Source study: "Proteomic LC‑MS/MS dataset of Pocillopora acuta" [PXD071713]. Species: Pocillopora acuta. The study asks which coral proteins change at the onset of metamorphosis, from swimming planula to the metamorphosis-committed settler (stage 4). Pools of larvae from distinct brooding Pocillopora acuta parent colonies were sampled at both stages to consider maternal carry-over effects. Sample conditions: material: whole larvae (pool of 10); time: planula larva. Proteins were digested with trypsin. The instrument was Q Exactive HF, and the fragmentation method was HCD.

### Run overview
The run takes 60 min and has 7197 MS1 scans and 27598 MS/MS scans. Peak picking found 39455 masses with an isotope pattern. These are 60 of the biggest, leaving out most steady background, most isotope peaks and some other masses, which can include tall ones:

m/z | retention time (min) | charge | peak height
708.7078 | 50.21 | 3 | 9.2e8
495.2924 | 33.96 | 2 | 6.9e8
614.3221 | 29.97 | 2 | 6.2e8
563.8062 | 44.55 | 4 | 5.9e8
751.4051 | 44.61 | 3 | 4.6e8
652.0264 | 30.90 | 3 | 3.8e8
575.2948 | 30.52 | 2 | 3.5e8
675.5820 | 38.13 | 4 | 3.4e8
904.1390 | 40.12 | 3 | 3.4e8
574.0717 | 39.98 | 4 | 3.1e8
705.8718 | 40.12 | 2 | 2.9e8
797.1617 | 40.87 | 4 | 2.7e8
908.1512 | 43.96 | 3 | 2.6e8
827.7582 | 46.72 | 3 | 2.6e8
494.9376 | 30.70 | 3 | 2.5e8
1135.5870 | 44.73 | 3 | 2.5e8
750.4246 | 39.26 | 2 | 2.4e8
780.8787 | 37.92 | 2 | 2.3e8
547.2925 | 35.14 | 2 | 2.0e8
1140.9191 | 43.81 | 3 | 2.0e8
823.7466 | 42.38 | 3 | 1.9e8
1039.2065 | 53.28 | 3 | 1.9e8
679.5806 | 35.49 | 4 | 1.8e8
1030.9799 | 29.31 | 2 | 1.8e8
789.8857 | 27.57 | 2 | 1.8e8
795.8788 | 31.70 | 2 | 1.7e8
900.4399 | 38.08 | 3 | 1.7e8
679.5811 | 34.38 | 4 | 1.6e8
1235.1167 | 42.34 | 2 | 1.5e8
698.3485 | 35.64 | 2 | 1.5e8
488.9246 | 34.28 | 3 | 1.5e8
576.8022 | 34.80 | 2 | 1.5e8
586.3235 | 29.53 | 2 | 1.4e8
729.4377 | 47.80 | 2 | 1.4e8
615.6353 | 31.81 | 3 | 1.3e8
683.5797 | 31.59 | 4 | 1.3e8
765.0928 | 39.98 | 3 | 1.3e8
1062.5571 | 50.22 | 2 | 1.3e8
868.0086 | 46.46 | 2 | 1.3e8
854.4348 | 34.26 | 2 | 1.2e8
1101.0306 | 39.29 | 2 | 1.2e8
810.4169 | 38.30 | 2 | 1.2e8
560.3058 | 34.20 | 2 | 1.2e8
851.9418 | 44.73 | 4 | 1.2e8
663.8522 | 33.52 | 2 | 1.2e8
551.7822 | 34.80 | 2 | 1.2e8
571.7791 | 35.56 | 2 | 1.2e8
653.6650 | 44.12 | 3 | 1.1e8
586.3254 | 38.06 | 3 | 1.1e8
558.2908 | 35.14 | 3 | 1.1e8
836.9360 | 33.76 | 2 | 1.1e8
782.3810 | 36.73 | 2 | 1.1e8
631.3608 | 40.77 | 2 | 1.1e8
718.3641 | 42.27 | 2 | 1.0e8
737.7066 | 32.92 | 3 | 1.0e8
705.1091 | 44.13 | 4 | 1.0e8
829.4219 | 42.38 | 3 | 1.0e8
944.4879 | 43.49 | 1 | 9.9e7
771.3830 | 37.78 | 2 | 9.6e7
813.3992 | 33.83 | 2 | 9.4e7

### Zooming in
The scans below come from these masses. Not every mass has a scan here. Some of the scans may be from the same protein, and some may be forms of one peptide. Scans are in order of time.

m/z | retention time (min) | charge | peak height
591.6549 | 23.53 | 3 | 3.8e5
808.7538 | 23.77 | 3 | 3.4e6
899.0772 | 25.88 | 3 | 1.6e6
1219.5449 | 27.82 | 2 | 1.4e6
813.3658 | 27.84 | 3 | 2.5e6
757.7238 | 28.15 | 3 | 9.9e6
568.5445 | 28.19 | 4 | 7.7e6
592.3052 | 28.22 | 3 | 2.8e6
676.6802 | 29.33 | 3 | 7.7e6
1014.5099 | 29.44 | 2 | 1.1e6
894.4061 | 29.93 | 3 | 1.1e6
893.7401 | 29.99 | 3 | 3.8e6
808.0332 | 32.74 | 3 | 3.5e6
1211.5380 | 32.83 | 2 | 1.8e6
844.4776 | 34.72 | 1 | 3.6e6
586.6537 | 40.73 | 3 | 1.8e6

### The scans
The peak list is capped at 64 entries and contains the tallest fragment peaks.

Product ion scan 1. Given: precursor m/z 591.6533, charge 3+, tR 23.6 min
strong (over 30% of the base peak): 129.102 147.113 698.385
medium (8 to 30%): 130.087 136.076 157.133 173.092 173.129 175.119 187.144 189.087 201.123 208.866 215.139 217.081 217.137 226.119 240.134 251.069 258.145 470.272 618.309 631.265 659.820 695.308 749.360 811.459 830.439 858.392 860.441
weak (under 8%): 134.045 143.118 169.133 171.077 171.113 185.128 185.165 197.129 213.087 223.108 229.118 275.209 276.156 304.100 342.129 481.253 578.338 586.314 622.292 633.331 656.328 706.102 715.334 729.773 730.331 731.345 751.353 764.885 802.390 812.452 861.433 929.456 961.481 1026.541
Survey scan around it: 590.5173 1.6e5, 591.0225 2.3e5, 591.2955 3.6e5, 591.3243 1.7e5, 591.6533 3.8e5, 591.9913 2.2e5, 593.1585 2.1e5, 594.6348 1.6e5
Candidates, best first:
- RIAELDITNKVNEEK at M+1	probable, 95%
Annotation: 147.113 -> y_1 +K; 276.156 -> y_2 +E; 618.309 -> y_5 +VNE; 860.441 -> y_7 +NK; 961.481 -> y_8 +T; 481.253 -> y_8 2+; 470.272 -> b_4; 698.385 -> b_6 +LD; 811.459 -> b_7 +I; 1026.541 -> b_9 +TN; 129.102 -> y_1-H2O; 130.087 -> y_1-NH3; 258.145 -> y_2-H2O

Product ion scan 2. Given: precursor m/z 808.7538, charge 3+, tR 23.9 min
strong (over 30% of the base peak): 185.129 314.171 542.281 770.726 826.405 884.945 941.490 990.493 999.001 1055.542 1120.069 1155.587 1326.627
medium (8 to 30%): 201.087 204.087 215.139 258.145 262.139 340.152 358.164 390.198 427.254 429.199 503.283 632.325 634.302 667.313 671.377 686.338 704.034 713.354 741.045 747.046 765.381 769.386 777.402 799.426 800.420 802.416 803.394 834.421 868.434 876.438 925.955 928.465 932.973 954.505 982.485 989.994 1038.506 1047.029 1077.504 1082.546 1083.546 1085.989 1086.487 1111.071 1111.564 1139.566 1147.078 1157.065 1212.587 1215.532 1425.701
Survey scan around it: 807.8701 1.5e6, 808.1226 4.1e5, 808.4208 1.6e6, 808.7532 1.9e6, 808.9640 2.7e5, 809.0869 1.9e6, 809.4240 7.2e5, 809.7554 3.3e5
Candidates, best first:
- IAELDITNKVNEEKGHELQDK at M+1	secure, 99%
Annotation: 262.139 -> y_2 +DK; 390.198 -> y_3 +Q; 503.283 -> y_4 +L; 632.325 -> y_5 +E; 769.386 -> y_6 +H; 826.405 -> y_7 +G; 954.505 -> y_8 +K; 1083.546 -> y_9 +E; 1212.587 -> y_10 +E; 1326.627 -> y_11 +N; 1425.701 -> y_12 +V; 713.354 -> y_12 2+; 777.402 -> y_13 2+ +K; 834.421 -> y_14 2+ +N; 884.945 -> y_15 2+ +T; 941.490 -> y_16 2+ +I; 999.001 -> y_17 2+ +D; 1055.542 -> y_18 2+ +L; 704.034 -> y_18 3+; 1120.069 -> y_19 2+ +E; 747.046 -> y_19 3+; 1155.587 -> y_20 2+ +A; 770.726 -> y_20 3+; 185.129 -> b_2 +IA; 314.171 -> b_3 +E; 427.254 -> b_4 +L; 542.281 -> b_5 +D; 799.426 -> b_14 2+; 876.438 -> y_15-NH3 2+; 932.973 -> y_16-NH3 2+; 989.994 -> y_17-H2O 2+; 990.493 -> y_17-NH3 2+; 1047.029 -> y_18-NH3 2+; 1111.071 -> y_19-H2O 2+; 1111.564 -> y_19-NH3 2+; 1147.078 -> y_20-NH3 2+; 802.416 -> parent-H2O 3+; 201.087 -> int. AE; 215.139 -> int. IT; 258.145 -> int. EK; 340.152 -> int. ELD-H2O; 358.164 -> int. ELD; 429.199 -> int. AELD

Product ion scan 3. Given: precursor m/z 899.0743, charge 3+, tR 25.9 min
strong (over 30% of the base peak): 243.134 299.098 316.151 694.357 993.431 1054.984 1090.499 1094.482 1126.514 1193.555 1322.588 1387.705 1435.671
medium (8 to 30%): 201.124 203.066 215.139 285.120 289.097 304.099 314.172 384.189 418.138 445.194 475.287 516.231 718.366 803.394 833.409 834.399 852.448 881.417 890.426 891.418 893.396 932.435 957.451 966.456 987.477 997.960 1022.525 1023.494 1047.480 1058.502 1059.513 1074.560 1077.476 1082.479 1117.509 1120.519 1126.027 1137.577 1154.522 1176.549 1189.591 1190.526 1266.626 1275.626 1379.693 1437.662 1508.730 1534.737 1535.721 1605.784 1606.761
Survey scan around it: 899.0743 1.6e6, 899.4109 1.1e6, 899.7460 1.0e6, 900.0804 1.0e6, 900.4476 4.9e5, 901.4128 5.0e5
Candidates, best first:
- SDLEAANNQM[Oxidation]AVLEVTC[Carbamidomethyl]DNEAKEK	secure, 99%
Annotation: 475.287 -> y_4; 718.366 -> y_6 +NE; 833.409 -> y_7 +D; 993.431 -> y_8 +C[Carbamidomethyl]; 1094.482 -> y_9 +T; 1193.555 -> y_10 +V; 1322.588 -> y_11 +E; 1435.671 -> y_12 +L; 1534.737 -> y_13 +V; 1605.784 -> y_14 +A; 803.394 -> y_14 2+; 997.960 -> y_17 2+ +NQM[Oxidation]; 1054.984 -> y_18 2+ +N; 1090.499 -> y_19 2+ +A; 1126.027 -> y_20 2+ +A; 1190.526 -> y_21 2+ +E; 203.066 -> b_2 +SD; 316.151 -> b_3 +L; 445.194 -> b_4 +E; 516.231 -> b_5 +A; 932.435 -> y_16-NH3 2+; 1058.502 -> y_19-CH4SO 2+; 1117.509 -> y_20-NH3 2+; 893.396 -> parent-NH3 3+; 201.124 -> int. VT; 215.139 -> int. LE-CO; 243.134 -> int. LE; 314.172 -> int. LEA

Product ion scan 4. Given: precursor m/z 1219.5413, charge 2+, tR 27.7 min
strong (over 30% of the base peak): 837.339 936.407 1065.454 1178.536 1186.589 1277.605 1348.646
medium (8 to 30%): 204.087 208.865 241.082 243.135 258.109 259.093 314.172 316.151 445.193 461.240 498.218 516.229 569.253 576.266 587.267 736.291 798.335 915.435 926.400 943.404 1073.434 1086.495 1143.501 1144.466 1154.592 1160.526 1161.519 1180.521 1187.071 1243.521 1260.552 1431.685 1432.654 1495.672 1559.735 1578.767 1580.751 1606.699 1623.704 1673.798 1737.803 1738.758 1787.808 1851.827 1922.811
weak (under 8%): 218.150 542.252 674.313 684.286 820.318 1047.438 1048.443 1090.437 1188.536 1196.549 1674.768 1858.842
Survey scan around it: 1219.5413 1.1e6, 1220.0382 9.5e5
Against scan 3, this peptide measures about 257.13 Da lighter. Shared peaks include that scan's b_3, b_4 and b_5. Moved by the same mass: that scan's y_4 to 218.150 (y_2 here), y_6 to 461.240 (y_4 here), y_7 to 576.266 (y_5 here), y_8 to 736.291 (y_6 here), y_9 to 837.339 (y_7 here).
Candidates, best first:
- SDLEAANNQM[Oxidation]AVLEVTC[Carbamidomethyl]DNEAK	secure, 99%
Annotation: 218.150 -> y_2 +AK; 461.240 -> y_4 +NE; 576.266 -> y_5 +D; 736.291 -> y_6 +C[Carbamidomethyl]; 837.339 -> y_7 +T; 936.407 -> y_8 +V; 1065.454 -> y_9 +E; 1178.536 -> y_10 +L; 1277.605 -> y_11 +V; 1348.646 -> y_12 +A; 1495.672 -> y_13 +M[Oxidation]; 1737.803 -> y_15 +NQ; 1851.827 -> y_16 +N; 926.400 -> y_16 2+; 316.151 -> b_3 +SDL; 445.193 -> b_4 +E; 516.229 -> b_5 +A; 587.267 -> b_6 +A; 943.404 -> b_9 +NNQ; 1090.437 -> b_10 +M[Oxidation]; 1260.552 -> b_12 +AV; 820.318 -> y_7-NH3; 1047.438 -> y_9-H2O; 1048.443 -> y_9-NH3; 1160.526 -> y_10-H2O; 1161.519 -> y_10-NH3; 1431.685 -> y_13-CH4SO; 1559.735 -> y_14-CH4SO; 1606.699 -> y_14-NH3; 498.218 -> b_5-H2O; 569.253 -> b_6-H2O; 684.286 -> b_7-NH3; 798.335 -> b_8-NH3; 1073.434 -> b_10-NH3; 1144.466 -> b_11-NH3; 1196.549 -> b_12-CH4SO; 1243.521 -> b_12-NH3; 243.135 -> int. LE; 314.172 -> int. LEA

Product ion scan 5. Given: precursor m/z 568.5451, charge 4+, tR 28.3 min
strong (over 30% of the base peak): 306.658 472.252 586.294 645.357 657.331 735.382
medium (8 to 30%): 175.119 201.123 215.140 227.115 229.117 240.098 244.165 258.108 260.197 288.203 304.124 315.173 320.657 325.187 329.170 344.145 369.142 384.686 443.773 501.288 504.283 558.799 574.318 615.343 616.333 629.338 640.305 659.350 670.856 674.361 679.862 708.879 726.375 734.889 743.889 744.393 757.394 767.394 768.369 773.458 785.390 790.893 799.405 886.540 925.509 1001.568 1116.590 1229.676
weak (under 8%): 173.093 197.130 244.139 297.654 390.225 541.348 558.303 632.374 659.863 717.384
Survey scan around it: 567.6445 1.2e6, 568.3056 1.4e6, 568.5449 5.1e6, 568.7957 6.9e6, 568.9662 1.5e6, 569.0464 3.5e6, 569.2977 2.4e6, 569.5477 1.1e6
Candidates, best first:
- SRLDNAQQEIDDLKAENALK	secure, 99%
Annotation: 260.197 -> y_2 +LK; 574.318 -> y_5 +ENA; 645.357 -> y_6 +A; 773.458 -> y_7 +K; 886.540 -> y_8 +L; 443.773 -> y_8 2+; 1001.568 -> y_9 +D; 501.288 -> y_9 2+; 1116.590 -> y_10 +D; 558.799 -> y_10 2+; 1229.676 -> y_11 +I; 615.343 -> y_11 2+; 679.862 -> y_12 2+ +E; 743.889 -> y_13 2+ +Q; 244.139 -> b_2 +SR; 472.252 -> b_4 +LD; 586.294 -> b_5 +N; 657.331 -> b_6 +A; 329.170 -> b_6 2+; 785.390 -> b_7 +Q; 670.856 -> y_12-H2O 2+; 734.889 -> y_13-H2O 2+; 735.382 -> y_13-NH3 2+; 799.405 -> y_14-NH3 2+; 227.115 -> b_2-NH3; 640.305 -> b_6-NH3; 320.657 -> b_6-NH3 2+; 768.369 -> b_7-NH3; 384.686 -> b_7-NH3 2+; 558.303 -> a_5; 629.338 -> a_6; 757.394 -> a_7; 201.123 -> int. LD-CO; 229.117 -> int. LD; 240.098 -> int. QE-H2O; 258.108 -> int. QE; 344.145 -> int. IDD; 744.393 -> y_13 2+ M+1

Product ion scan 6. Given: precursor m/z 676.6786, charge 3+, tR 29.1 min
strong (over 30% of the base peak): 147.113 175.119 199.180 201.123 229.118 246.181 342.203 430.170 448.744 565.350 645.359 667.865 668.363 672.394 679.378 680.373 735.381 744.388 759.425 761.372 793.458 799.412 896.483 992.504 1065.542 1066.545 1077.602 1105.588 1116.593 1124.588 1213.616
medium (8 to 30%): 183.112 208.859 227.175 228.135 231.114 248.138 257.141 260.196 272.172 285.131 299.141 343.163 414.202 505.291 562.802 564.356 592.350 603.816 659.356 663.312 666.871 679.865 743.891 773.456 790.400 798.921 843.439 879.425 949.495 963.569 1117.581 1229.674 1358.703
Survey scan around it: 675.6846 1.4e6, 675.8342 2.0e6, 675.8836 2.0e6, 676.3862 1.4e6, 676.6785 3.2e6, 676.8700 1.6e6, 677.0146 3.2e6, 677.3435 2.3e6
Against scan 5, the neutral mass is about 243.14 Da lighter. Shared peaks include that scan's y_2, y_6, y_7, y_10, y_11, y_12 2+ and y_13 2+. Shifted by that mass: that scan's b_4 to 229.118 (b_2 here), b_5 to 343.163 (b_3 here), b_6 to 414.202 (b_4 here).
Candidates, best first:
- LDNAQQEIDDLKAENALK	secure, 99%
Annotation: 147.113 -> y_1 +K; 260.196 -> y_2 +L; 645.359 -> y_6; 773.456 -> y_7 +K; 1116.593 -> y_10 +DDL; 1229.674 -> y_11 +I; 1358.703 -> y_12 +E; 679.865 -> y_12 2+; 743.891 -> y_13 2+ +Q; 843.439 -> y_15 2+ +AQ; 229.118 -> b_2 +LD; 343.163 -> b_3 +N; 414.202 -> b_4 +A; 735.381 -> y_13-NH3 2+; 798.921 -> y_14-H2O 2+; 799.412 -> y_14-NH3 2+; 201.123 -> a_2; 744.388 -> y_13 2+ M+1

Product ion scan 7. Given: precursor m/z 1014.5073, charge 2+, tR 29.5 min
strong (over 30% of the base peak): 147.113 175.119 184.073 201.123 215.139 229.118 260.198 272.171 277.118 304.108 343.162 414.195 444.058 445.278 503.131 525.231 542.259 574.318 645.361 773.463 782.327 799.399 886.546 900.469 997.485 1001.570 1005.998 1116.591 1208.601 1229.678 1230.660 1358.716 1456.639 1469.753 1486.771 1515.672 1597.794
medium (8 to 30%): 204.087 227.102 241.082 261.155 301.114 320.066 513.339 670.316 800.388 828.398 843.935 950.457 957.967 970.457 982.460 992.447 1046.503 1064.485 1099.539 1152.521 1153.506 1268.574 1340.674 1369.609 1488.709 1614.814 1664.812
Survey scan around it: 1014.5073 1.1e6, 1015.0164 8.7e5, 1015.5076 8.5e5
Same neutral mass as scan 6, in a different charge state and at about the same time. Shared peaks include that scan's b_4, y_1, y_2, y_6, y_7, y_10, y_11 and y_12.
Candidates, best first:
- LDNAQQEIDDLKAENALK	probable, 90%
Annotation: 147.113 -> y_1 +K; 260.198 -> y_2 +L; 445.278 -> y_4 +NA; 574.318 -> y_5 +E; 645.361 -> y_6 +A; 773.463 -> y_7 +K; 886.546 -> y_8 +L; 1001.570 -> y_9 +D; 1116.591 -> y_10 +D; 1229.678 -> y_11 +I; 1358.716 -> y_12 +E; 1486.771 -> y_13 +Q; 1614.814 -> y_14 +Q; 900.469 -> y_16 2+ +NA; 957.967 -> y_17 2+ +D; 229.118 -> b_2 +LD; 343.162 -> b_3 +N; 414.195 -> b_4 +A; 542.259 -> b_5 +Q; 670.316 -> b_6 +Q; 1469.753 -> y_13-NH3; 1597.794 -> y_14-NH3; 799.399 -> y_14-NH3 2+; 525.231 -> b_5-NH3; 782.327 -> b_7-NH3; 201.123 -> a_2; 1005.998 -> parent-NH3 2+; 301.114 -> int. DNA

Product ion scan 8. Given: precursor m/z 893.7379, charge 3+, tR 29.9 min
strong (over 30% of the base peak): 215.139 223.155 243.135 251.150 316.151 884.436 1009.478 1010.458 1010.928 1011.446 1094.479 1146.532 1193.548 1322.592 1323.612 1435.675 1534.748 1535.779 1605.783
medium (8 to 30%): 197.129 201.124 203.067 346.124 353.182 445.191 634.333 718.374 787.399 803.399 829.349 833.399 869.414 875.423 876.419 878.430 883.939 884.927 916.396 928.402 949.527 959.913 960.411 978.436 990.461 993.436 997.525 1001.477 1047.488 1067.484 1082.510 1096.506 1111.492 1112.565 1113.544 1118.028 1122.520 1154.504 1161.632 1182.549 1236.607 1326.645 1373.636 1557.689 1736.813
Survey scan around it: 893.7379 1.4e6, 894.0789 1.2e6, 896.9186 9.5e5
Relative to scan 3, the neutral mass is about 16.01 Da lighter. Shared peaks include scan 3's y_8, y_9, y_10, y_11, y_12, y_13, y_14 and y_14 2+. Moved by the same mass, divided by the ion's charge: scan 3's y_19 2+ to 1082.510, y_20 2+ to 1118.028.
Candidates, best first:
- SDLEAANNQMAVLEVTC[Carbamidomethyl]DNEAKEK	probable, 90%
Annotation: 718.374 -> y_6; 833.399 -> y_7 +D; 993.436 -> y_8 +C[Carbamidomethyl]; 1094.479 -> y_9 +T; 1193.548 -> y_10 +V; 1322.592 -> y_11 +E; 1435.675 -> y_12 +L; 1534.748 -> y_13 +V; 1605.783 -> y_14 +A; 803.399 -> y_14 2+; 1736.813 -> y_15 +M; 1082.510 -> y_19 2+; 1118.028 -> y_20 2+ +A; 1182.549 -> y_21 2+ +E; 203.067 -> b_2 +SD; 316.151 -> b_3 +L; 445.191 -> b_4 +E

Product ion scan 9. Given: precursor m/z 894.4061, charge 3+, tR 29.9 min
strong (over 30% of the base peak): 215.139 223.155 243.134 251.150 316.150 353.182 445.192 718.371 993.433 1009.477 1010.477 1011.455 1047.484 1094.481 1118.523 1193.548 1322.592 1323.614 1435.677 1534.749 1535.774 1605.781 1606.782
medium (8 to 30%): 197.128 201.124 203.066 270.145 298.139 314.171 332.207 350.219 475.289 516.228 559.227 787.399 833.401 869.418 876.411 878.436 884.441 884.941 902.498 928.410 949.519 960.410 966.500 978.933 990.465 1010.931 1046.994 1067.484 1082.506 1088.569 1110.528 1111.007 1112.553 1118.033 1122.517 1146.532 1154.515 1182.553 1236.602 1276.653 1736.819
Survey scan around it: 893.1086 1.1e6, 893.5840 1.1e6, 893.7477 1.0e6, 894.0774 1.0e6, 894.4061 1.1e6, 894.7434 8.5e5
Candidates, best first:
- SDLEAANN[Deamidated]QMAVLEVTC[Carbamidomethyl]DNEAKEK at M+1	uncertain, 55%
- SDLEAANNQMAVLEVTC[Carbamidomethyl]DNEAKEK at M+2	outside chance, 15%
- SDLEAAN[Deamidated]NQMAVLEVTC[Carbamidomethyl]DNEAKEK at M+1	outside chance, 10%
- SDLEAANNQ[Deamidated]MAVLEVTC[Carbamidomethyl]DNEAKEK at M+1	outside chance, 10%
Either deamidation, or the instrument picked a heavier isotope.
Annotation, assuming the first: 475.289 -> y_4; 718.371 -> y_6 +NE; 833.401 -> y_7 +D; 993.433 -> y_8 +C[Carbamidomethyl]; 1094.481 -> y_9 +T; 1193.548 -> y_10 +V; 1322.592 -> y_11 +E; 1435.677 -> y_12 +L; 1534.749 -> y_13 +V; 1605.781 -> y_14 +A; 1736.819 -> y_15 +M; 990.465 -> y_17 2+ +N[Deamidated]Q; 1047.484 -> y_18 2+ +N; 1118.523 -> y_20 2+ +AA; 203.066 -> b_2 +SD; 316.150 -> b_3 +L; 445.192 -> b_4 +E; 516.228 -> b_5 +A; 298.139 -> b_3-H2O; 314.171 -> int. LEA; 1606.782 -> y_14 M+1

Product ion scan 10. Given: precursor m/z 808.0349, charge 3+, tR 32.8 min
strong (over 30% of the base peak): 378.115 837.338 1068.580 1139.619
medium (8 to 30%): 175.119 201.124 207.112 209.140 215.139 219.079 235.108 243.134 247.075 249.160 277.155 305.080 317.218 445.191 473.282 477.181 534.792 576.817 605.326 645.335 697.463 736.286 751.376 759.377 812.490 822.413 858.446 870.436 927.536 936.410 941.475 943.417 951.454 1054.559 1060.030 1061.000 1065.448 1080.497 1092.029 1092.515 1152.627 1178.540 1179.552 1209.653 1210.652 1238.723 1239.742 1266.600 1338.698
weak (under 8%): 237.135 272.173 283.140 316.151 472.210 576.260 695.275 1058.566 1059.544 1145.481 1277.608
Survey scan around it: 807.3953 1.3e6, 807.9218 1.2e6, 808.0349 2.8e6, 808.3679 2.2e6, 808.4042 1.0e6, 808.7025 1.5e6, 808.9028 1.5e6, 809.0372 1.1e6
Against scan 4, the neutral mass is about 15.99 Da lighter. Shared peaks include that scan's b_9, y_5, y_6, y_7, y_8, y_9, y_10 and y_11.
Candidates, best first:
- SDLEAANNQMAVLEVTC[Carbamidomethyl]DNEAK	probable, 90%
Annotation: 576.260 -> y_5; 736.286 -> y_6 +C[Carbamidomethyl]; 837.338 -> y_7 +T; 936.410 -> y_8 +V; 1065.448 -> y_9 +E; 1178.540 -> y_10 +L; 1277.608 -> y_11 +V; 316.151 -> b_3 +SDL; 445.191 -> b_4 +E; 943.417 -> b_9; 1145.481 -> b_11 +MA; 201.124 -> y_2-NH3; 1179.552 -> y_10 M+1

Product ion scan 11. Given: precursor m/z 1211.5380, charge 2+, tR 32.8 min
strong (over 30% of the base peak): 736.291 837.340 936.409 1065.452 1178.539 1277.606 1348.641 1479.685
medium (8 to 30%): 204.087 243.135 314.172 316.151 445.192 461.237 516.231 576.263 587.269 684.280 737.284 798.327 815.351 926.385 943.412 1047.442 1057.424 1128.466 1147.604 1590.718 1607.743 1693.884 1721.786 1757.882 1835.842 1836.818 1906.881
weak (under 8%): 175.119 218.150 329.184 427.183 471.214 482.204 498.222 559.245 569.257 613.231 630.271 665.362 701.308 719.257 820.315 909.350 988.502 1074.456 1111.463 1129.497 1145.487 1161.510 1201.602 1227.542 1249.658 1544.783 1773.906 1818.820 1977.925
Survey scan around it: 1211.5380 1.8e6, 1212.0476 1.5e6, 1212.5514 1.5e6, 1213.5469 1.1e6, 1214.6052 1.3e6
The same neutral mass as scan 10, in a different charge state and at about the same time. Recurring here: that scan's b_11, y_5, y_6, y_7, y_8, y_9, y_10 and y_11.
Candidates, best first:
- SDLEAANNQMAVLEVTC[Carbamidomethyl]DNEAK	probable, 90%
Annotation: 218.150 -> y_2 +AK; 461.237 -> y_4 +NE; 576.263 -> y_5 +D; 736.291 -> y_6 +C[Carbamidomethyl]; 837.340 -> y_7 +T; 936.409 -> y_8 +V; 1065.452 -> y_9 +E; 1178.539 -> y_10 +L; 1277.606 -> y_11 +V; 1348.641 -> y_12 +A; 1479.685 -> y_13 +M; 1607.743 -> y_14 +Q; 1721.786 -> y_15 +N; 1835.842 -> y_16 +N; 1906.881 -> y_17 +A; 1977.925 -> y_18 +A; 316.151 -> b_3 +SDL; 445.192 -> b_4 +E; 516.231 -> b_5 +A; 587.269 -> b_6 +A; 701.308 -> b_7 +N; 815.351 -> b_8 +N; 943.412 -> b_9 +Q; 1074.456 -> b_10 +M; 1145.487 -> b_11 +A; 329.184 -> y_3-H2O; 820.315 -> y_7-NH3; 1047.442 -> y_9-H2O; 1161.510 -> y_10-NH3; 1590.718 -> y_14-NH3; 1818.820 -> y_16-NH3; 427.183 -> b_4-H2O; 498.222 -> b_5-H2O; 569.257 -> b_6-H2O; 684.280 -> b_7-NH3; 798.327 -> b_8-NH3; 926.385 -> b_9-NH3; 1057.424 -> b_10-NH3; 1128.466 -> b_11-NH3; 1227.542 -> b_12-NH3; 243.135 -> int. LE; 314.172 -> int. LEA

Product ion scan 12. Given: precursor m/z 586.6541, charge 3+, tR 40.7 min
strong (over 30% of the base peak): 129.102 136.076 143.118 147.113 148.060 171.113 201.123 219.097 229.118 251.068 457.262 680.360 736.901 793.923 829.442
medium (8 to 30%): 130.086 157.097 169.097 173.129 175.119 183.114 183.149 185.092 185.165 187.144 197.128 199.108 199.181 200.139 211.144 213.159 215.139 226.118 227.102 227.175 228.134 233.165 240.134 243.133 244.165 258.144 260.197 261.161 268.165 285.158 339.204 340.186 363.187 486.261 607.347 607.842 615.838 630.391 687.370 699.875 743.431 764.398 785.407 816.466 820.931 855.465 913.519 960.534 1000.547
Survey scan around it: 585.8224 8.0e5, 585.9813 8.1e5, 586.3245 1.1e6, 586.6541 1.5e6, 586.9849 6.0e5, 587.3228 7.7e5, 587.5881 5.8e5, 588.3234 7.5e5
Candidates, best first:
- VANLEEQIRELVSEK at M+1	secure, 99%
Annotation: 147.113 -> y_1 +K; 363.187 -> y_3 +SE; 615.838 -> y_10 2+; 680.360 -> y_11 2+ +E; 736.901 -> y_12 2+ +L; 793.923 -> y_13 2+ +N; 829.442 -> y_14 2+ +A; 171.113 -> b_2 +VA; 285.158 -> b_3 +N; 129.102 -> y_1-H2O; 130.086 -> y_1-NH3; 258.144 -> y_2-H2O; 785.407 -> y_13-NH3 2+; 820.931 -> y_14-NH3 2+; 143.118 -> a_2

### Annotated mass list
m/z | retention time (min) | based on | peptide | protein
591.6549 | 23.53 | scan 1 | RIAELDITNKVNEEK at M+1 | Uncharacterized protein (A0A3M6T619)
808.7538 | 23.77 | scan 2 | IAELDITNKVNEEKGHELQDK at M+1 | Uncharacterized protein (A0A3M6T619)
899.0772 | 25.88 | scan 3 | SDLEAANNQM[Oxidation]AVLEVTC[Carbamidomethyl]DNEAKEK | Uncharacterized protein (A0A3M6T619)
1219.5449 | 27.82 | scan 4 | SDLEAANNQM[Oxidation]AVLEVTC[Carbamidomethyl]DNEAK | Uncharacterized protein (A0A3M6T619)
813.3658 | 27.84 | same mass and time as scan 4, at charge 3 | SDLEAANNQM[Oxidation]AVLEVTC[Carbamidomethyl]DNEAK | Uncharacterized protein (A0A3M6T619)
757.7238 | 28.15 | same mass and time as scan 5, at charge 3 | SRLDNAQQEIDDLKAENALK | Uncharacterized protein (A0A3M6T619)
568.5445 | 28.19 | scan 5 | SRLDNAQQEIDDLKAENALK | Uncharacterized protein (A0A3M6T619)
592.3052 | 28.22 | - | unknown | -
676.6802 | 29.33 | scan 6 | LDNAQQEIDDLKAENALK | Uncharacterized protein (A0A3M6T619)
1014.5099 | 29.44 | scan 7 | LDNAQQEIDDLKAENALK | Uncharacterized protein (A0A3M6T619)
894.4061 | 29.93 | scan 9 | SDLEAANN[Deamidated]QMAVLEVTC[Carbamidomethyl]DNEAKEK at M+1 (uncertain) | Uncharacterized protein (A0A3M6T619)
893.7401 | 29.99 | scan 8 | SDLEAANNQMAVLEVTC[Carbamidomethyl]DNEAKEK | Uncharacterized protein (A0A3M6T619)
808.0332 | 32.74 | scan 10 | SDLEAANNQMAVLEVTC[Carbamidomethyl]DNEAK | Uncharacterized protein (A0A3M6T619)
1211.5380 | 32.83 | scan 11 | SDLEAANNQMAVLEVTC[Carbamidomethyl]DNEAK | Uncharacterized protein (A0A3M6T619)
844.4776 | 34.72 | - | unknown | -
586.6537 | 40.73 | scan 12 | VANLEEQIRELVSEK at M+1 | Uncharacterized protein (A0A3M6T619)

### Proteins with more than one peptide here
- Scans 1, 2, 3, 4, 5, 6, 7, 8, 9, 10, 11 and 12: 7 peptides of Uncharacterized protein (pdam_00001018, A0A3M6T619, Pocillopora damicornis). These scans cover residues 1291-1314, 1382-1401, 1440-1454 and 1579-1600 of its 2782 residues.